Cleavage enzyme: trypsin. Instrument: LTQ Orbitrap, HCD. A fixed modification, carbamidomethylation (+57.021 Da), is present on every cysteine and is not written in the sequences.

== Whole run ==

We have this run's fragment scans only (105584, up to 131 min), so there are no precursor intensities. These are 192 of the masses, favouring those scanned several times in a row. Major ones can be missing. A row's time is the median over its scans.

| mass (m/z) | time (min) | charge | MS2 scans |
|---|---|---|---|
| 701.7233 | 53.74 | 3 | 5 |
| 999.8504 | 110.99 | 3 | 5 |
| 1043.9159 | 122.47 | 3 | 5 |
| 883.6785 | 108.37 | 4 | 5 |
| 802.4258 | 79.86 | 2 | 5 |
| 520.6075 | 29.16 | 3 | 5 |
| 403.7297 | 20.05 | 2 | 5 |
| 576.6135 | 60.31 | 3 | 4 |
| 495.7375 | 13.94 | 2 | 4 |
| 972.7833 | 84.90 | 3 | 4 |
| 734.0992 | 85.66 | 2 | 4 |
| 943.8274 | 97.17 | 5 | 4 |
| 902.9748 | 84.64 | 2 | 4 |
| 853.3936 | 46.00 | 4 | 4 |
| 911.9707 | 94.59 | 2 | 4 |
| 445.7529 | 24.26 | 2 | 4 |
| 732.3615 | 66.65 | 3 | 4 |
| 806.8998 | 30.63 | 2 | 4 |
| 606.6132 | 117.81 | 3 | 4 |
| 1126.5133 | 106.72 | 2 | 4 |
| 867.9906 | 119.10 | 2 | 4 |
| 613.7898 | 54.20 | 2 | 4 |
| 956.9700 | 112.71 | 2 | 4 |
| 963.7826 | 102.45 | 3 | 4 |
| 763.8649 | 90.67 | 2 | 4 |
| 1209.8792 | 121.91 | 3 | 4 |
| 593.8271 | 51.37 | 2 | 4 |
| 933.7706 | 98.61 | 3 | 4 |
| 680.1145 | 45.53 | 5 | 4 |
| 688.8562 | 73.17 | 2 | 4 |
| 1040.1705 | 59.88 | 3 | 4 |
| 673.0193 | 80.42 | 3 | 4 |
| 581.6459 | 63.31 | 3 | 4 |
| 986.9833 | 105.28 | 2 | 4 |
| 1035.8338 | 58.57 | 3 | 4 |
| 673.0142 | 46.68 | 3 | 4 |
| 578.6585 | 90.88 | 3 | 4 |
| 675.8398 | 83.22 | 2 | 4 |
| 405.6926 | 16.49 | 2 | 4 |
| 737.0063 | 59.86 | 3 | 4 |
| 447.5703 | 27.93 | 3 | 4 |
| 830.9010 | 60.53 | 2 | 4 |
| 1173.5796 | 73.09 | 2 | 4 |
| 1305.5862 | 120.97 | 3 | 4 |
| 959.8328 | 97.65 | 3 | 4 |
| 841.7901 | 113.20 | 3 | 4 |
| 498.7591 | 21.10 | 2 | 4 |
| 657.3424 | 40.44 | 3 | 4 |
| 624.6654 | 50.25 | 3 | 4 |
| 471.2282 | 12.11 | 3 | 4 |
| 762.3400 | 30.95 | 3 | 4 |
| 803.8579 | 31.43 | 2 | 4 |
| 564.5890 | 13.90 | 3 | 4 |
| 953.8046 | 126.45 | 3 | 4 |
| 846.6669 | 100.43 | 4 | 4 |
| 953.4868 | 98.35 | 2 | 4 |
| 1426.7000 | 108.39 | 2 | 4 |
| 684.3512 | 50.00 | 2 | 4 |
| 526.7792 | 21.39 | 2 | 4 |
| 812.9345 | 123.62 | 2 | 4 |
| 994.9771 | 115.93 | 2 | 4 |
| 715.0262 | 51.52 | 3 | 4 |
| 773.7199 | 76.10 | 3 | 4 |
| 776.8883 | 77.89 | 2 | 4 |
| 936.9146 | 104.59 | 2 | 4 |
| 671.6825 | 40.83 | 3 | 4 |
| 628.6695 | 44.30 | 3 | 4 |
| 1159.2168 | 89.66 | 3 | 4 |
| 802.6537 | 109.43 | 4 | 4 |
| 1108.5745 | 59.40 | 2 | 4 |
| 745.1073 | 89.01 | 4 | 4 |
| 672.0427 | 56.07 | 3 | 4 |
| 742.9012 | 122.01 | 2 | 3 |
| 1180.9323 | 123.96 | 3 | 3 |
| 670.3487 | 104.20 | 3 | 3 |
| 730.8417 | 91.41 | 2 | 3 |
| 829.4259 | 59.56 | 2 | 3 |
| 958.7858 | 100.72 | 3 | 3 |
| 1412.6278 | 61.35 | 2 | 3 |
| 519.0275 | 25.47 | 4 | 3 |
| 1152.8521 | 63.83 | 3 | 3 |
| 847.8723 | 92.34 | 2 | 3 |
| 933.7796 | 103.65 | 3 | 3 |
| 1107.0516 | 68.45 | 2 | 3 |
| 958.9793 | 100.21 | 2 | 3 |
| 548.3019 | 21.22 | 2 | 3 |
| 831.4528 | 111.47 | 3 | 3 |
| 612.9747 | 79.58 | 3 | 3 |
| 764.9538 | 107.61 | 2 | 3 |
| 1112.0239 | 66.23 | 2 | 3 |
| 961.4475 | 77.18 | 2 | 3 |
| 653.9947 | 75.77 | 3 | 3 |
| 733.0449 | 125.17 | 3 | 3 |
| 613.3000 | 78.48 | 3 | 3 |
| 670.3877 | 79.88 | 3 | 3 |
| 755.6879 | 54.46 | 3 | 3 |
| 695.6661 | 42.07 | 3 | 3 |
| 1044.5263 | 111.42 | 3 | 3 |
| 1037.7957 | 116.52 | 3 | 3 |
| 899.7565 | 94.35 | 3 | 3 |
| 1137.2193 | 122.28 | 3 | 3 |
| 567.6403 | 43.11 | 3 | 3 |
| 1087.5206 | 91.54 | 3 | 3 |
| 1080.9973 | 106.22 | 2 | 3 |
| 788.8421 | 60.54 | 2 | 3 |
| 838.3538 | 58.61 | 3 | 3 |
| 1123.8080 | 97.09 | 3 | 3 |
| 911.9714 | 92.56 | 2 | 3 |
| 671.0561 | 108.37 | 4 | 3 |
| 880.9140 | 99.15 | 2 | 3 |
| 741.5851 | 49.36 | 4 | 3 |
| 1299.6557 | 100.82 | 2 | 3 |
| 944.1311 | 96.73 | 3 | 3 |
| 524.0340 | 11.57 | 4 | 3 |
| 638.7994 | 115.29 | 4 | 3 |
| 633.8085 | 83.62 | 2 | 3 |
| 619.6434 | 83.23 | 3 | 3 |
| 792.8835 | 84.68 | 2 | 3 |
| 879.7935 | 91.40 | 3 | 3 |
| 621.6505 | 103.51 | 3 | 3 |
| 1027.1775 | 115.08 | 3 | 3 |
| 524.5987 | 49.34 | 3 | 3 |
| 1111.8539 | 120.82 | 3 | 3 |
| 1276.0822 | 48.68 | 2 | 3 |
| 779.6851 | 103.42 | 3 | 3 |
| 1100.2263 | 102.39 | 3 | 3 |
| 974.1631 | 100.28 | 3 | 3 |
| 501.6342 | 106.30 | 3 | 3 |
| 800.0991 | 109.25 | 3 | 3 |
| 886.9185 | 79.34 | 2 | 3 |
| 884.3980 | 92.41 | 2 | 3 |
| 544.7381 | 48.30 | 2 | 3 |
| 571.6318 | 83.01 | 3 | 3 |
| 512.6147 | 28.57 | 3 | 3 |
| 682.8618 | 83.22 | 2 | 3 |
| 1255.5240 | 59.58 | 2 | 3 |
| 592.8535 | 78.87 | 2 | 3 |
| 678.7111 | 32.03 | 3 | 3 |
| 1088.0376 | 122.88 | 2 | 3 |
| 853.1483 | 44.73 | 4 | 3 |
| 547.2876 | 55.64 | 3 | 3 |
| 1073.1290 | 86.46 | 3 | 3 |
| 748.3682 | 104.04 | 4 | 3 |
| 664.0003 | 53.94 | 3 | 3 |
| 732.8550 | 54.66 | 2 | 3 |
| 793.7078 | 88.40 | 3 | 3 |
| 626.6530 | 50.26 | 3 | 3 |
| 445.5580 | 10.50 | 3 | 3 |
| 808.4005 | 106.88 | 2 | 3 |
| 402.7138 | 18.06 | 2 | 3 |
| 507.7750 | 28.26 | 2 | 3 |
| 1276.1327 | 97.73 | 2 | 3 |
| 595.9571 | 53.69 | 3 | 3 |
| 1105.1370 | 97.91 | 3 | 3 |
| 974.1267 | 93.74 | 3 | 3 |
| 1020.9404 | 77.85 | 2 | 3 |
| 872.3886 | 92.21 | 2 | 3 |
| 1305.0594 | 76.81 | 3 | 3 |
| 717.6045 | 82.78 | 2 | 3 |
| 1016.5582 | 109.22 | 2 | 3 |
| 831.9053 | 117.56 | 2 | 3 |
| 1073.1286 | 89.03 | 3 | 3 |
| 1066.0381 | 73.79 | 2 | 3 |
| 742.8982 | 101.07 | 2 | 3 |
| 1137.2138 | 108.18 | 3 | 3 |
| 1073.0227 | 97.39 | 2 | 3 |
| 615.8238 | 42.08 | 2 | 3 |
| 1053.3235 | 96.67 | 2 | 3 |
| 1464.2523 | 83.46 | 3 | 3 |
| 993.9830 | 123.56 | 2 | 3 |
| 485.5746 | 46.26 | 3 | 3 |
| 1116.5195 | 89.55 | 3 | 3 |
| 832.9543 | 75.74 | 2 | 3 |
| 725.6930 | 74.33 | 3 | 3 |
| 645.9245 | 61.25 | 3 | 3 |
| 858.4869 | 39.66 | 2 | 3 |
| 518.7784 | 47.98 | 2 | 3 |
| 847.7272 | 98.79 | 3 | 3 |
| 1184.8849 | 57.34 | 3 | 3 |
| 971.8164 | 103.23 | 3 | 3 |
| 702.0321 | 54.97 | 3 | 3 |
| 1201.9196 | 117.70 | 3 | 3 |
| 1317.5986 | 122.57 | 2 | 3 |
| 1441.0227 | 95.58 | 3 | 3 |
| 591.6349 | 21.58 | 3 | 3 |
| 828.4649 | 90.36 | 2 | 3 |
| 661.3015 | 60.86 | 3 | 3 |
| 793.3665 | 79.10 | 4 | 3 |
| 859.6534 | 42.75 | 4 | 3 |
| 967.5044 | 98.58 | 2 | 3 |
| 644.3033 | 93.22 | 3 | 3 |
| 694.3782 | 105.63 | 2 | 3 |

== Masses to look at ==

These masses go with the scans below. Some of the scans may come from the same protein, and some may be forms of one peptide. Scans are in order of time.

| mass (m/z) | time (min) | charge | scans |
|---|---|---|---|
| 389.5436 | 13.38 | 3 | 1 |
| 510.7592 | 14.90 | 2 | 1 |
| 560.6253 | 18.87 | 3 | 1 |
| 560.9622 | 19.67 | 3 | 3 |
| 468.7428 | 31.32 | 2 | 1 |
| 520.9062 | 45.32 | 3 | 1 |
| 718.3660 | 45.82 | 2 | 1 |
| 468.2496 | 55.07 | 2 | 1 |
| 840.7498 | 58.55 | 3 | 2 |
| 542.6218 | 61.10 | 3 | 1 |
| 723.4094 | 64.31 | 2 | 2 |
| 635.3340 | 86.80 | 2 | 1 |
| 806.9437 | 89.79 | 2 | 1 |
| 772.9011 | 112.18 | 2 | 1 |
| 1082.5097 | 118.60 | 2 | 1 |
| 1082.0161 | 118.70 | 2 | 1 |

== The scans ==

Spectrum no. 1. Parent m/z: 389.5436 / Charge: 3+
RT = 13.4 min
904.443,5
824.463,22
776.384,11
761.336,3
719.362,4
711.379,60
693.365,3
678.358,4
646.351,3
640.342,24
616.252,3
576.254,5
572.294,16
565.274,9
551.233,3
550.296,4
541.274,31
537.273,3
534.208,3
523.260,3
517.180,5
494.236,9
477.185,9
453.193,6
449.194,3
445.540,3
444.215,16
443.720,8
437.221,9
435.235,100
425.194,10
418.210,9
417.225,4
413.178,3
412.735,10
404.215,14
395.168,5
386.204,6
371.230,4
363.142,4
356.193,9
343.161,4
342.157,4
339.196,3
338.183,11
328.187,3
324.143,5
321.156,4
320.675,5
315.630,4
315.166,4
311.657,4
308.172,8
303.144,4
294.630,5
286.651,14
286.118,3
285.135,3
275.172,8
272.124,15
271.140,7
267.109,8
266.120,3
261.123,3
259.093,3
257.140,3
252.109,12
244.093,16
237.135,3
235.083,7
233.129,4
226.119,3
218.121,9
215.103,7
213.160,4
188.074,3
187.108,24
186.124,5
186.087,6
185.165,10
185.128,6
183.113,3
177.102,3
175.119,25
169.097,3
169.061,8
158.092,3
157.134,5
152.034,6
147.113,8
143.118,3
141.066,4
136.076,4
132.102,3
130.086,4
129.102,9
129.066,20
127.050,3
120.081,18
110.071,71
Fragment annotation: 147.113 [y_1 +K]; 275.172 [y_3 +GA]; 404.215 [y_4 +E]; 541.274 [y_5 +H]; 271.140 [y_5^2]; 640.342 [y_6 +V]; 320.675 [y_6^2]; 711.379 [y_7 +A]; 356.193 [y_7^2]; 824.463 [y_8 +I]; 412.735 [y_8^2]; 129.066 [b_2 +AG]; 244.093 [b_3 +D]; 343.161 [b_4 +V]; 129.102 [y_1-H2O]; 130.086 [y_1-NH3]; 386.204 [y_4-H2O]; 523.260 [y_5-H2O]; 693.365 [y_7-H2O]; 315.166 [a_4]; 272.124 [int(GDV)]; 308.172 [int(AVH)]; 328.187 [int(DVI)]; 395.168 [int(HEGA)]; 110.071 [H immonium]
Top candidate: AGDVIAVHEGAK
Confidence: 99%

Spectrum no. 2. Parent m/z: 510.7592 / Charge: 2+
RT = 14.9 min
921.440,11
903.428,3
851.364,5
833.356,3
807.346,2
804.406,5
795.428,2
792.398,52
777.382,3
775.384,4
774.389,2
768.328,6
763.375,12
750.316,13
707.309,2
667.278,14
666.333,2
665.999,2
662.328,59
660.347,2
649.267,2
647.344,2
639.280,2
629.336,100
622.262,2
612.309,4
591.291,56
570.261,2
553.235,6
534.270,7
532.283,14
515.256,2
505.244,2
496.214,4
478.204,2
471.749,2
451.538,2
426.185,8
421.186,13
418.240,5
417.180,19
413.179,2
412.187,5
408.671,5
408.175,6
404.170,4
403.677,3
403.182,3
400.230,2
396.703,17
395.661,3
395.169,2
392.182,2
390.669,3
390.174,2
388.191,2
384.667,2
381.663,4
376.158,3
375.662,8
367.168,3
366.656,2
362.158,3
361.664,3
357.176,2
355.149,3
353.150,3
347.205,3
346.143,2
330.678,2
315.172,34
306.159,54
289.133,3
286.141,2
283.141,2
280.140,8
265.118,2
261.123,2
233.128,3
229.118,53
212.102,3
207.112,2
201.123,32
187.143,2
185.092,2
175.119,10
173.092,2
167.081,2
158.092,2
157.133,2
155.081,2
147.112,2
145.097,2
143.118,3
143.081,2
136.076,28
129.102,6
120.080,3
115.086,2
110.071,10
Fragment annotation: 175.119 [y_1 +R]; 347.205 [y_3 +TA]; 418.240 [y_4 +A]; 532.283 [y_5 +N]; 629.336 [y_6 +P]; 315.172 [y_6^2]; 792.398 [y_7 +Y]; 396.703 [y_7^2]; 921.440 [y_8 +E]; 229.118 [b_2 +VE]; 392.182 [b_3 +Y]; 158.092 [y_1-NH3]; 400.230 [y_4-H2O]; 515.256 [y_5-NH3]; 612.309 [y_6-NH3]; 774.389 [y_7-H2O]; 388.191 [y_7-NH3^2]; 903.428 [y_8-H2O]; 201.123 [a_2]; 145.097 [int(AT-CO)]; 155.081 [int(AT-H2O)]; 173.092 [int(AT)]; 212.102 [int(PN)]; 233.128 [int(YP-CO)]; 261.123 [int(YP)]; 283.141 [int(PNA)]; 136.076 [Y immonium]
Top candidate: VEYPNATAR
Confidence: 99%

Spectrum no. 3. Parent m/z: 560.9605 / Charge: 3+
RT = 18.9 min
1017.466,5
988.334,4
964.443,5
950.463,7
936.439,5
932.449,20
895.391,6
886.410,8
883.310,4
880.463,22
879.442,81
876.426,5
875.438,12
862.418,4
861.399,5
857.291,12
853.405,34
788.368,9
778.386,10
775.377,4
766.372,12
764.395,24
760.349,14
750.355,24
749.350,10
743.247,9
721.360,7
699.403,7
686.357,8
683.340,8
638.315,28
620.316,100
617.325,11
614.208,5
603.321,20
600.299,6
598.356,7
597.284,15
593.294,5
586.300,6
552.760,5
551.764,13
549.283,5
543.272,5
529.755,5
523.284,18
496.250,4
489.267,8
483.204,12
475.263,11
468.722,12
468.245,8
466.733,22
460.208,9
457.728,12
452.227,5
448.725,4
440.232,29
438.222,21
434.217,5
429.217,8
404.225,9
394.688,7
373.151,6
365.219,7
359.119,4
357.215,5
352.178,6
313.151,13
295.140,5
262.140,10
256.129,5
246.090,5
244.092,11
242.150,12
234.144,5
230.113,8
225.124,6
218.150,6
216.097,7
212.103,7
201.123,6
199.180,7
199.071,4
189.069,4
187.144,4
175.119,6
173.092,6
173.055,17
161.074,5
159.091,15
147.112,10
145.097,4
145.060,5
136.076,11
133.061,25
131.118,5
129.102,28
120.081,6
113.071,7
Fragment annotation: 147.112 [y_1 +K]; 218.150 [y_2 +A]; 365.219 [y_3 +F]; 523.284 [y_5 +GT]; 638.315 [y_6 +D]; 766.372 [y_7 +Q]; 853.405 [y_8 +S]; 357.215 [b_3 +LKD]; 598.356 [b_5 +LQ]; 699.403 [b_6 +T]; 129.102 [y_1-H2O]; 201.123 [y_2-NH3]; 225.124 [y_4-NH3^2]; 749.350 [y_7-NH3]; 964.443 [y_9-NH3]; 775.377 [y_14-NH3^2]; 120.081 [F immonium]; 750.355 [y_7-NH3 M+1]
Top candidate: LKDLQTQSQDGTFAK as its M+1 isotope
Confidence: 99%

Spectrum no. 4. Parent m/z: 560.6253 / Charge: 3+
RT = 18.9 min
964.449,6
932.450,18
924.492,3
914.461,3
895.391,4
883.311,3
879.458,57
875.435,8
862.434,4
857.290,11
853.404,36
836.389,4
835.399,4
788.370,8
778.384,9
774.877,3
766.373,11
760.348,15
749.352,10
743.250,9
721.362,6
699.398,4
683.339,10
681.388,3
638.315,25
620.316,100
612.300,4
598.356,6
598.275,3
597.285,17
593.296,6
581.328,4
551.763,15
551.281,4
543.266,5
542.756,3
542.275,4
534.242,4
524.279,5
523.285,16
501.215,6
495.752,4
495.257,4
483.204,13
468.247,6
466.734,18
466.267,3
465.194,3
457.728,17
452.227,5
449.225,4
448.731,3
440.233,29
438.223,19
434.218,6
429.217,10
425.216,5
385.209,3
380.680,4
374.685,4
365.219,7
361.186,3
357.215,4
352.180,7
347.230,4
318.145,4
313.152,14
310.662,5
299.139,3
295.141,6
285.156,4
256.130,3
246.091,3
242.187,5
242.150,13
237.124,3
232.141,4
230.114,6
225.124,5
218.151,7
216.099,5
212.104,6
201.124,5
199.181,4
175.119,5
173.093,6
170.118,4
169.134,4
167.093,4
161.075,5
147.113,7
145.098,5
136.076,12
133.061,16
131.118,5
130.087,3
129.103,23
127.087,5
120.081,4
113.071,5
Fragment annotation: 147.113 [y_1 +K]; 218.151 [y_2 +A]; 365.219 [y_3 +F]; 466.267 [y_4 +T]; 523.285 [y_5 +G]; 638.315 [y_6 +D]; 766.373 [y_7 +Q]; 853.404 [y_8 +S]; 242.187 [b_2 +LK]; 357.215 [b_3 +D]; 598.356 [b_5 +LQ]; 699.398 [b_6 +T]; 129.103 [y_1-H2O]; 130.087 [y_1-NH3]; 201.124 [y_2-NH3]; 225.124 [y_4-NH3^2]; 749.352 [y_7-NH3]; 374.685 [y_7-H2O^2]; 835.399 [y_8-H2O]; 581.328 [b_5-NH3]; 681.388 [b_6-H2O]; 120.081 [F immonium]
Top candidate: LKDLQTQSQDGTFAK
Confidence: 99%
Likely interfering peptide: GMGPGTPAGYGR (2+), giving 175.119 [y_1]; 232.141 [y_2]; 246.091 [b_3]; 452.227 [y_4]; 501.215 [b_6]; 620.316 [y_6]; 721.362 [y_7]; 778.384 [y_8]; 875.435 [y_9]

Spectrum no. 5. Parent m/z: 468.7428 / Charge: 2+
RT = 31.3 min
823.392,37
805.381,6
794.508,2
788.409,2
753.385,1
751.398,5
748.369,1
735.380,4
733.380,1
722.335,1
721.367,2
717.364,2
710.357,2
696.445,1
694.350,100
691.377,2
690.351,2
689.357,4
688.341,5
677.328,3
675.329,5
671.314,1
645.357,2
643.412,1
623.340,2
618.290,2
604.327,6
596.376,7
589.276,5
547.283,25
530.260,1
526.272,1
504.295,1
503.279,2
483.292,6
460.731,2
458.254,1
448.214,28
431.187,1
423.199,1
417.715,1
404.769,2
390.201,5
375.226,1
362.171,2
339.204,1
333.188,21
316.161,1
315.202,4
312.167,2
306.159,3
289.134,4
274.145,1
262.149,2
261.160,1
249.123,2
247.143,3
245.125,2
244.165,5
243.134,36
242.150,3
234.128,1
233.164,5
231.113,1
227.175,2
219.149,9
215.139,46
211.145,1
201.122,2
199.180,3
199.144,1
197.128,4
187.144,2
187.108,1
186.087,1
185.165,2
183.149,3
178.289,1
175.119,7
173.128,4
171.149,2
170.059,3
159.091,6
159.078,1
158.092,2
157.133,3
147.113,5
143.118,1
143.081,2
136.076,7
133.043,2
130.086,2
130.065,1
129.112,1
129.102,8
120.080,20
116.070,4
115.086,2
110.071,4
Fragment annotation: 175.119 [y_1 +R]; 262.149 [y_2 +S]; 333.188 [y_3 +A]; 448.214 [y_4 +D]; 547.283 [y_5 +V]; 274.145 [y_5^2]; 694.350 [y_6 +F]; 823.392 [y_7 +E]; 243.134 [b_2 +IE]; 390.201 [b_3 +F]; 675.329 [b_6 +VDA]; 158.092 [y_1-NH3]; 245.125 [y_2-NH3]; 316.161 [y_3-NH3]; 431.187 [y_4-NH3]; 530.260 [y_5-NH3]; 677.328 [y_6-NH3]; 805.381 [y_7-H2O]; 215.139 [a_2]; 159.078 [int(AS)]; 219.149 [int(FV-CO)]; 247.143 [int(FV)]; 362.171 [int(FVD)]; 120.080 [F immonium]; 129.112 [R immonium]
Top candidate: IEFVDASR
Confidence: 99%

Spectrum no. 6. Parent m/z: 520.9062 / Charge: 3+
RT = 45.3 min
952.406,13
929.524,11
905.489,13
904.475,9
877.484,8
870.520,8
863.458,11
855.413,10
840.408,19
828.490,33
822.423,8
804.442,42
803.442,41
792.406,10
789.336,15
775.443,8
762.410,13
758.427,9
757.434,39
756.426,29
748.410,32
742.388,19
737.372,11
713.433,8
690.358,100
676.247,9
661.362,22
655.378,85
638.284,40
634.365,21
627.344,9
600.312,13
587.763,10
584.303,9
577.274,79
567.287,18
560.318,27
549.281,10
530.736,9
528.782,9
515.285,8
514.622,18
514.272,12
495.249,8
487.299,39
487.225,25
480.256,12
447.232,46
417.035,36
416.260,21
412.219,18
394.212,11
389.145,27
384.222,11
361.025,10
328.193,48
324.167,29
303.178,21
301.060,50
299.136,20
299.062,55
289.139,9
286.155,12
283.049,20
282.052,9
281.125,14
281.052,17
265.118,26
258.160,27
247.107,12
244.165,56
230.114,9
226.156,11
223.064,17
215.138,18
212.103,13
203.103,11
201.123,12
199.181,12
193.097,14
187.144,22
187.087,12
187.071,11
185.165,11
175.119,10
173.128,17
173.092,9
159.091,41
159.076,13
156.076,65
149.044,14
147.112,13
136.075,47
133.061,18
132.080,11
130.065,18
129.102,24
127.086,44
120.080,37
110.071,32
Fragment annotation: 156.076 [y_1 +H]; 324.167 [y_3 +PA]; 487.225 [y_4 +Y]; 600.312 [y_5 +L]; 737.372 [y_6 +H]; 530.736 [y_8^2 +CY]; 587.763 [y_9^2 +N]; 638.284 [y_10^2 +T]; 286.155 [b_2 +VW]; 258.160 [a_2]; 110.071 [H immonium]; 136.075 [Y immonium]; 159.091 [W immonium]
Top candidate: VWTNCYHLYPAH
Confidence: 95%

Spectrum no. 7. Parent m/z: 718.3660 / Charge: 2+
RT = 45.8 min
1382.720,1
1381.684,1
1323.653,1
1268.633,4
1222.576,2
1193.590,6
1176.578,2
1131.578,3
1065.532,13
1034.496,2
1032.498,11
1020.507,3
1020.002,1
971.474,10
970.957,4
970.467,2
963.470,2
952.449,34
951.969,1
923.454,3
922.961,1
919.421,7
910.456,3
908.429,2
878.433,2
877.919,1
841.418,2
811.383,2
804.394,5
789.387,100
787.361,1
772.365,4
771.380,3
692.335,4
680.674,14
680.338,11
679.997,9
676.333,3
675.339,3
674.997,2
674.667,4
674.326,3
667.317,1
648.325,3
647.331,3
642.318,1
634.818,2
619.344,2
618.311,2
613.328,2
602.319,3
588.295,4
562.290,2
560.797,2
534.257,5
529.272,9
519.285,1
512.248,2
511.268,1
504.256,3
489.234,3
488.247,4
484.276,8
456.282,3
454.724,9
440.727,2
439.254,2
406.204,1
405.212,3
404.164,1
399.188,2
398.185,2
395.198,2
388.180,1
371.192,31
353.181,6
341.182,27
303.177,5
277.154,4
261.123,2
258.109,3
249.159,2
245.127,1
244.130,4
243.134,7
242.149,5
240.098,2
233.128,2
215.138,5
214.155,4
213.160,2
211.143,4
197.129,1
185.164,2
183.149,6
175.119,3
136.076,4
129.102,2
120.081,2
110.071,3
Fragment annotation: 175.119 [y_1 +R]; 303.177 [y_2 +Q]; 529.272 [y_4 +PE]; 692.335 [y_5 +Y]; 789.387 [y_6 +P]; 395.198 [y_6^2]; 952.449 [y_7 +Y]; 1065.532 [y_8 +L]; 1193.590 [y_9 +Q]; 243.134 [b_2 +IE]; 371.192 [b_3 +Q]; 484.276 [b_4 +L]; 512.248 [y_4-NH3]; 674.326 [y_5-H2O]; 771.380 [y_6-H2O]; 772.365 [y_6-NH3]; 588.295 [y_9-H2O^2]; 353.181 [b_3-H2O]; 215.138 [a_2]; 456.282 [a_4]; 214.155 [int(QL-CO)]; 233.128 [int(YP-CO)]; 240.098 [int(EQ-H2O)]; 242.149 [int(QL)]; 249.159 [int(LY-CO)]; 258.109 [int(EQ)]; 261.123 [int(YP)]; 277.154 [int(LY)]; 405.212 [int(QLY)]; 534.257 [int(EQLY)]; 136.076 [Y immonium]
Top candidate: IEQLYPYPEQR
Confidence: 99%

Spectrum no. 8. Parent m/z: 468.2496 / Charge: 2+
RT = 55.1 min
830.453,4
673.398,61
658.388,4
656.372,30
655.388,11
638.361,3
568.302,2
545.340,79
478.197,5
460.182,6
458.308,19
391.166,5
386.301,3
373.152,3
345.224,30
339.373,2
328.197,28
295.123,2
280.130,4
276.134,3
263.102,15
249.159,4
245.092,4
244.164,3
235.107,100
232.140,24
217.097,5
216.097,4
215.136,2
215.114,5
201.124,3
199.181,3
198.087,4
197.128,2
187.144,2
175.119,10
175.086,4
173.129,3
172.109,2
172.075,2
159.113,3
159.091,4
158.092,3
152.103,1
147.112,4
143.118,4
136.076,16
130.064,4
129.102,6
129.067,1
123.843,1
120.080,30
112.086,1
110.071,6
Fragment annotation: 175.119 [y_1 +R]; 232.140 [y_2 +G]; 345.224 [y_3 +I]; 458.308 [y_4 +I]; 545.340 [y_5 +S]; 673.398 [y_6 +Q]; 263.102 [b_2 +DF]; 478.197 [b_4 +QS]; 158.092 [y_1-NH3]; 215.114 [y_2-NH3]; 328.197 [y_3-NH3]; 655.388 [y_6-H2O]; 656.372 [y_6-NH3]; 245.092 [b_2-H2O]; 373.152 [b_3-H2O]; 460.182 [b_4-H2O]; 235.107 [a_2]; 173.129 [int(SI-CO)]; 198.087 [int(QS-H2O)]; 201.124 [int(SI)]; 216.097 [int(QS)]; 276.134 [int(FQ)]; 112.086 [R-NH3 immonium]; 120.080 [F immonium]
Top candidate: DFQSIIGR
Confidence: 99%

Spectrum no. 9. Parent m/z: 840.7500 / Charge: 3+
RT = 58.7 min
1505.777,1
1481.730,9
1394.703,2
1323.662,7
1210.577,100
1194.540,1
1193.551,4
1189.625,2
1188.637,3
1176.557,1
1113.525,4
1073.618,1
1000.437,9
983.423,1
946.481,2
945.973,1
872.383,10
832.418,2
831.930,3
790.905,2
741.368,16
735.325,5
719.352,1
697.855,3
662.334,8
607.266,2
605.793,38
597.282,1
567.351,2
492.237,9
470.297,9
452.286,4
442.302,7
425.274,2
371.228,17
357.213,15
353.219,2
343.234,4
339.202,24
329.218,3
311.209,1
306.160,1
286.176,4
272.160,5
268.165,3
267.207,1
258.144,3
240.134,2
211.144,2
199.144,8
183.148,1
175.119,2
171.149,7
Fragment annotation: 175.119 [y_1 +R]; 1481.730 [y_12]; 741.368 [y_12^2]; 790.905 [y_13^2 +V]; 272.160 [b_3 +TVA]; 597.282 [y_10-NH3^2]
Top candidate: TVAN[+0.9840]FLEYVRDGFYDGVIFHR as its M+1 isotope
Confidence: 25%
Next best: another sequence or form (75%)

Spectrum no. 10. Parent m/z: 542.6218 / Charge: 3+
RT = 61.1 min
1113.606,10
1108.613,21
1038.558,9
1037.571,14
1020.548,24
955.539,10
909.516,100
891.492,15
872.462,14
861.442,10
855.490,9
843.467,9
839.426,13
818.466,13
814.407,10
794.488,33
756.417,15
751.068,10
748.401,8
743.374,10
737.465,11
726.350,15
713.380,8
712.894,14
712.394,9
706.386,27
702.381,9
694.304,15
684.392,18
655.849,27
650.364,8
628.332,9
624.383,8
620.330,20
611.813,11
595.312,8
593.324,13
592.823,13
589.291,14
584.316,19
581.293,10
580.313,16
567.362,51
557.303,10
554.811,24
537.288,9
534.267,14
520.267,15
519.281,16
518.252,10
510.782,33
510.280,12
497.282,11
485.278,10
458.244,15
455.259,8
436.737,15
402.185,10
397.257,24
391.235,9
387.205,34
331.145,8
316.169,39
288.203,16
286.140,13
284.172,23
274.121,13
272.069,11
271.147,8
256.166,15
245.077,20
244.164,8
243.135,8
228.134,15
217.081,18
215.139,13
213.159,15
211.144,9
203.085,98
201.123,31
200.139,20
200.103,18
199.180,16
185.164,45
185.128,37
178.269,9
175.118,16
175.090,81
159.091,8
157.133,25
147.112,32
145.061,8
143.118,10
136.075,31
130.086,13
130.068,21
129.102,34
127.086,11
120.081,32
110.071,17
Fragment annotation: 147.112 [y_1 +K]; 284.172 [y_2 +H]; 397.257 [y_3 +L]; 567.362 [y_5 +GI]; 737.465 [y_7 +GI]; 794.488 [y_8 +G]; 909.516 [y_9 +N[+0.9840]]; 455.259 [y_9^2]; 1037.571 [y_10 +Q]; 1108.613 [y_11 +A]; 554.811 [y_11^2]; 620.330 [y_12^2 +M]; 655.849 [y_13^2 +A]; 712.394 [y_14^2 +I]; 203.085 [b_2 +MA]; 316.169 [b_3 +I]; 387.205 [b_4 +A]; 518.252 [b_5 +M]; 589.291 [b_6 +A]; 129.102 [y_1-H2O]; 130.086 [y_1-NH3]; 1020.548 [y_10-NH3]; 510.782 [y_10-NH3^2]; 611.813 [y_12-NH3^2]; 175.090 [a_2]; 157.133 [int(AI-CO)]; 185.128 [int(AI)]; 200.103 [int(AQ)]; 228.134 [int(GGI)]; 256.166 [int(AIA)]; 274.121 [int(AMA)]; 331.145 [int(MAQ)]; 110.071 [H immonium]; 712.894 [y_14^2 M+1]
Top candidate: MAIAMAQN[+0.9840]GGIGILHK
Confidence: 99%

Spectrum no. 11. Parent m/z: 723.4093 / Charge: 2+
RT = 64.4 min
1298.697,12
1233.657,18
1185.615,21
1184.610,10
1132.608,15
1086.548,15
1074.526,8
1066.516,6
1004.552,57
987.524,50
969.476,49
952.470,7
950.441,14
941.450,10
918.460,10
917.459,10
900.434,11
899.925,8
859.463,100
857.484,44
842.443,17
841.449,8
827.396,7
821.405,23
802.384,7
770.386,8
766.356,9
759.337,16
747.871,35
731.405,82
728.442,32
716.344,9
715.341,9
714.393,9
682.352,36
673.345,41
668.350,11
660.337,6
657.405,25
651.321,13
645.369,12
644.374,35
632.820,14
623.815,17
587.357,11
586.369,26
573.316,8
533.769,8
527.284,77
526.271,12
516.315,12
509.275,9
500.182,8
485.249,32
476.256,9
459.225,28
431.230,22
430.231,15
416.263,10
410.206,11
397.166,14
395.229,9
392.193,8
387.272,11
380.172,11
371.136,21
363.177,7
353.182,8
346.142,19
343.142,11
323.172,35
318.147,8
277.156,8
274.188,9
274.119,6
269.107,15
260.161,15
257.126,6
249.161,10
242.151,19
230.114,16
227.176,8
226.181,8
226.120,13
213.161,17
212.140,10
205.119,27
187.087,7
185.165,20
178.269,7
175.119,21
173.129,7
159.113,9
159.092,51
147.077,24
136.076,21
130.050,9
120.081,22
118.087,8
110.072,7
Fragment annotation: 175.119 [y_1 +R]; 416.263 [y_3 +IQ]; 586.369 [y_5 +GI]; 657.405 [y_6 +A]; 728.442 [y_7 +A]; 857.484 [y_8 +E]; 1004.552 [y_9 +F]; 1132.608 [y_10 +Q]; 1233.657 [y_11 +T]; 213.161 [b_2 +VL]; 987.524 [y_9-NH3]; 842.443 [b_8-H2O]; 185.165 [a_2]; 242.151 [int(AGI)]; 120.081 [F immonium]
Top candidate: VLTQFEAAGIIQR
Confidence: 99%

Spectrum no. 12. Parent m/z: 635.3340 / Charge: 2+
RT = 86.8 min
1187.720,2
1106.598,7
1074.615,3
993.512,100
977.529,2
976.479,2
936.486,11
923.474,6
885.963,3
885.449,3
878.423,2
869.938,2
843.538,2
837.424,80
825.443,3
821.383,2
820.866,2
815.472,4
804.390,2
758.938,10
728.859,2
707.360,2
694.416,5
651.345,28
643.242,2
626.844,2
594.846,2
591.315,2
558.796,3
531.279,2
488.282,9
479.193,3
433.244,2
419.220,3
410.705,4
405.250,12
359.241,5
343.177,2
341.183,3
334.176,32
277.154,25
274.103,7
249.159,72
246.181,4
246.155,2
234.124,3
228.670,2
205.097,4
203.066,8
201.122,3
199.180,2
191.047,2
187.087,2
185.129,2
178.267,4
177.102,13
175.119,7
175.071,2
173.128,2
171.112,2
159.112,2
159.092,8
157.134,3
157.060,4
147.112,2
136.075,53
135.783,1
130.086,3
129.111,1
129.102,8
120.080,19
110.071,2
Fragment annotation: 175.119 [y_1 +R]; 246.155 [y_2 +A]; 359.241 [y_3 +I]; 488.282 [y_4 +E]; 651.345 [y_5 +Y]; 837.424 [y_6 +W]; 419.220 [y_6^2]; 936.486 [y_7 +V]; 993.512 [y_8 +G]; 1106.598 [y_9 +L]; 277.154 [b_2 +YL]; 334.176 [b_3 +G]; 433.244 [b_4 +V]; 410.705 [y_6-NH3^2]; 976.479 [y_8-NH3]; 249.159 [a_2]; 405.250 [a_4]; 157.134 [int(IA-CO)]; 171.112 [int(LG)]; 185.129 [int(IA)]; 343.177 [int(GVW)]; 479.193 [int(WYE)]; 136.075 [Y immonium]; 159.092 [W immonium]
Top candidate: YLGVWYEIAR
Confidence: 99%

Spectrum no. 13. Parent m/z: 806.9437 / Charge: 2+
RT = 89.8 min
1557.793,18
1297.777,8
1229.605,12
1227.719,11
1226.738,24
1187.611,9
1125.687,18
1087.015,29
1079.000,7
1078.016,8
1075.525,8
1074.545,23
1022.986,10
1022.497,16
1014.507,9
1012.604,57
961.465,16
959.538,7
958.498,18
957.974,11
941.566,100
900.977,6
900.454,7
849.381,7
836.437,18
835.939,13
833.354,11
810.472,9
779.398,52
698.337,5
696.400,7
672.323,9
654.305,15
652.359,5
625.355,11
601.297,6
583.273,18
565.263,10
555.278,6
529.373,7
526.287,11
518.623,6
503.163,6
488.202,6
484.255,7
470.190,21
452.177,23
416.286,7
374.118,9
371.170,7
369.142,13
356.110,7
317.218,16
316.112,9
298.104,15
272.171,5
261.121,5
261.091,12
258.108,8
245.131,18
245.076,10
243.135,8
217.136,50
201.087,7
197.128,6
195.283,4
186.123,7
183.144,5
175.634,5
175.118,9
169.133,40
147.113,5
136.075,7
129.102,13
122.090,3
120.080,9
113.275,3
Fragment annotation: 317.218 [y_3 +GKI]; 416.286 [y_4 +V]; 529.373 [y_5 +L]; 941.566 [y_9]; 1012.604 [y_10 +A]; 1125.687 [y_11 +L]; 1226.738 [y_12 +T]; 1297.777 [y_13 +A]; 316.112 [b_3 +EGE]; 488.202 [b_5 +AT]; 672.323 [b_7 +LA]; 298.104 [b_3-H2O]; 369.142 [b_4-H2O]; 470.190 [b_5-H2O]; 583.273 [b_6-H2O]; 654.305 [b_7-H2O]; 258.108 [int(GEA)]; 526.287 [int(PSIDL)]; 625.355 [int(PSIDLV)]
Top candidate: EGEATLAPSIDLVGKI
Confidence: 99%

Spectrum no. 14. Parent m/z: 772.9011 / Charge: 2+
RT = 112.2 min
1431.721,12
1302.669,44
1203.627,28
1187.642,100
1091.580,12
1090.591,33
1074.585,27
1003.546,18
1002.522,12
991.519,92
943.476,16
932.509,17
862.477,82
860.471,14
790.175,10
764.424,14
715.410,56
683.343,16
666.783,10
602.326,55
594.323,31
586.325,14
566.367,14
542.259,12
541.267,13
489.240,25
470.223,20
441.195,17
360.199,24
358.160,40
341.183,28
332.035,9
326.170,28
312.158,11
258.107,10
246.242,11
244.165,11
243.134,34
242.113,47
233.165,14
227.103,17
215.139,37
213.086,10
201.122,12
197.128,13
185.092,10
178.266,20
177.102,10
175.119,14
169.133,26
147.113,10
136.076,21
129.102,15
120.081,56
Fragment annotation: 175.119 [y_1 +R]; 360.199 [y_3 +AN]; 489.240 [y_4 +E]; 602.326 [y_5 +L]; 715.410 [y_6 +I]; 862.477 [y_7 +F]; 991.519 [y_8 +E]; 1090.591 [y_9 +V]; 1187.642 [y_10 +P]; 594.323 [y_10^2]; 1302.669 [y_11 +D]; 1431.721 [y_12 +E]; 243.134 [b_2 +IE]; 358.160 [b_3 +D]; 943.476 [b_8]; 215.139 [a_2]; 169.133 [int(PV-CO)]; 185.092 [int(DP-CO)]; 197.128 [int(PV)]; 213.086 [int(DP)]; 326.170 [int(PVE)]; 441.195 [int(EDPV)]; 586.325 [int(PVEFI)]; 120.081 [F immonium]
Top candidate: IEDPVEFILEANR
Confidence: 99%

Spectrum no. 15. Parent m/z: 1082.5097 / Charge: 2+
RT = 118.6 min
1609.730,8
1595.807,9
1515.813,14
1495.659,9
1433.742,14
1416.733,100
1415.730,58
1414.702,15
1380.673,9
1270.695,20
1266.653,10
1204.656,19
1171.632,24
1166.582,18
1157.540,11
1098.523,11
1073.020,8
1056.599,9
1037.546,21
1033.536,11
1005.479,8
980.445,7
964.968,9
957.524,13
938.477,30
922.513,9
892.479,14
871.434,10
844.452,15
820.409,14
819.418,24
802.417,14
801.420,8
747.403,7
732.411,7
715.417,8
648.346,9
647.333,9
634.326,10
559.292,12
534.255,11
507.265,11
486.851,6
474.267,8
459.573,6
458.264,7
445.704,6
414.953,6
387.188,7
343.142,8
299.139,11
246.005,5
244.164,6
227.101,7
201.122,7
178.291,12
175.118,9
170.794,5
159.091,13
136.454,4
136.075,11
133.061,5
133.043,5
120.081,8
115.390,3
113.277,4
Fragment annotation: 175.118 [y_1 +R]; 474.267 [y_4 +AID]; 715.417 [y_6 +QL]; 844.452 [y_7 +E]; 957.524 [y_8 +I]; 1056.599 [y_9 +V]; 1171.632 [y_10 +D]; 1270.695 [y_11 +V]; 1433.742 [y_12 +Y]; 1415.730 [y_12-H2O]; 1416.733 [y_12-NH3]; 299.139 [a_2]; 133.043 [C(cam) immonium]; 136.075 [Y immonium]
Top candidate: YYGGCEYVDVIEQLAIDR as its M+1 isotope
Confidence: 99%

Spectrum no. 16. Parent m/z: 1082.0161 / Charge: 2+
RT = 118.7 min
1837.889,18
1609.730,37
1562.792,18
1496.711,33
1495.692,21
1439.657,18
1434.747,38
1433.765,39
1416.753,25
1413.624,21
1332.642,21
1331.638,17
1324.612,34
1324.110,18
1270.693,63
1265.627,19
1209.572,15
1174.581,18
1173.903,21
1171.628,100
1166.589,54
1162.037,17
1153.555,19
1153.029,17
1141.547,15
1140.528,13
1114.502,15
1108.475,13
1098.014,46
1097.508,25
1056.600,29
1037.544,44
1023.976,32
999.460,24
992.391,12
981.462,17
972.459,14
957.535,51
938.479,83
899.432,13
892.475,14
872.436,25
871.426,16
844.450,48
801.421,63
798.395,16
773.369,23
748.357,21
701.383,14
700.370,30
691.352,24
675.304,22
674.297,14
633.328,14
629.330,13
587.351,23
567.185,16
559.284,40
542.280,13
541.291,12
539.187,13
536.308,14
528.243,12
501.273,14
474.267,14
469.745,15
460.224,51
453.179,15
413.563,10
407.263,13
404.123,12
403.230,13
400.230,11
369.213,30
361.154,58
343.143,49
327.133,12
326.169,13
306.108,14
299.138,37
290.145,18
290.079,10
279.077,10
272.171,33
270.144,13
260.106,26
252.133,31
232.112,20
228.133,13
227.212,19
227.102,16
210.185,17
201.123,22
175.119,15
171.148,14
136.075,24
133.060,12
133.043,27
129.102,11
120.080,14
Fragment annotation: 175.119 [y_1 +R]; 290.145 [y_2 +D]; 403.230 [y_3 +I]; 474.267 [y_4 +A]; 587.351 [y_5 +L]; 844.450 [y_7 +EQ]; 957.535 [y_8 +I]; 1056.600 [y_9 +V]; 1171.628 [y_10 +D]; 1270.693 [y_11 +V]; 1433.765 [y_12 +Y]; 1562.792 [y_13 +E]; 327.133 [b_2 +YY]; 992.391 [b_8]; 1416.753 [y_12-NH3]; 299.138 [a_2]; 404.123 [int(GGCE)]; 133.043 [C(cam) immonium]; 136.075 [Y immonium]
Top candidate: YYGGCEYVDVIEQLAIDR
Confidence: 90%

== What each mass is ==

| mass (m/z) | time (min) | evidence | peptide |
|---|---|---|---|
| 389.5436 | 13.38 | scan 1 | AGDVIAVHEGAK |
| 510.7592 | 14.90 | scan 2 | VEYPNATAR |
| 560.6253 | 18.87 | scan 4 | LKDLQTQSQDGTFAK |
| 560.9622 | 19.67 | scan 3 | LKDLQTQSQDGTFAK as its M+1 isotope |
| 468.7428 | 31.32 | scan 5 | IEFVDASR |
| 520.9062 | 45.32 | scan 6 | VWTNCYHLYPAH |
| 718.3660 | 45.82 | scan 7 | IEQLYPYPEQR |
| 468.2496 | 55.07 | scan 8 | DFQSIIGR |
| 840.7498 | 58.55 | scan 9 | TVAN[+0.9840]FLEYVRDGFYDGVIFHR as its M+1 isotope (only a guess) |
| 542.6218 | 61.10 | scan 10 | MAIAMAQN[+0.9840]GGIGILHK |
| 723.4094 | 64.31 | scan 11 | VLTQFEAAGIIQR |
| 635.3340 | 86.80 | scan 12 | YLGVWYEIAR |
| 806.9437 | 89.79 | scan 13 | EGEATLAPSIDLVGKI |
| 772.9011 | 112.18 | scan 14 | IEDPVEFILEANR |
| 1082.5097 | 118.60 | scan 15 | YYGGCEYVDVIEQLAIDR as its M+1 isotope |
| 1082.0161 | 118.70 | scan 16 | YYGGCEYVDVIEQLAIDR |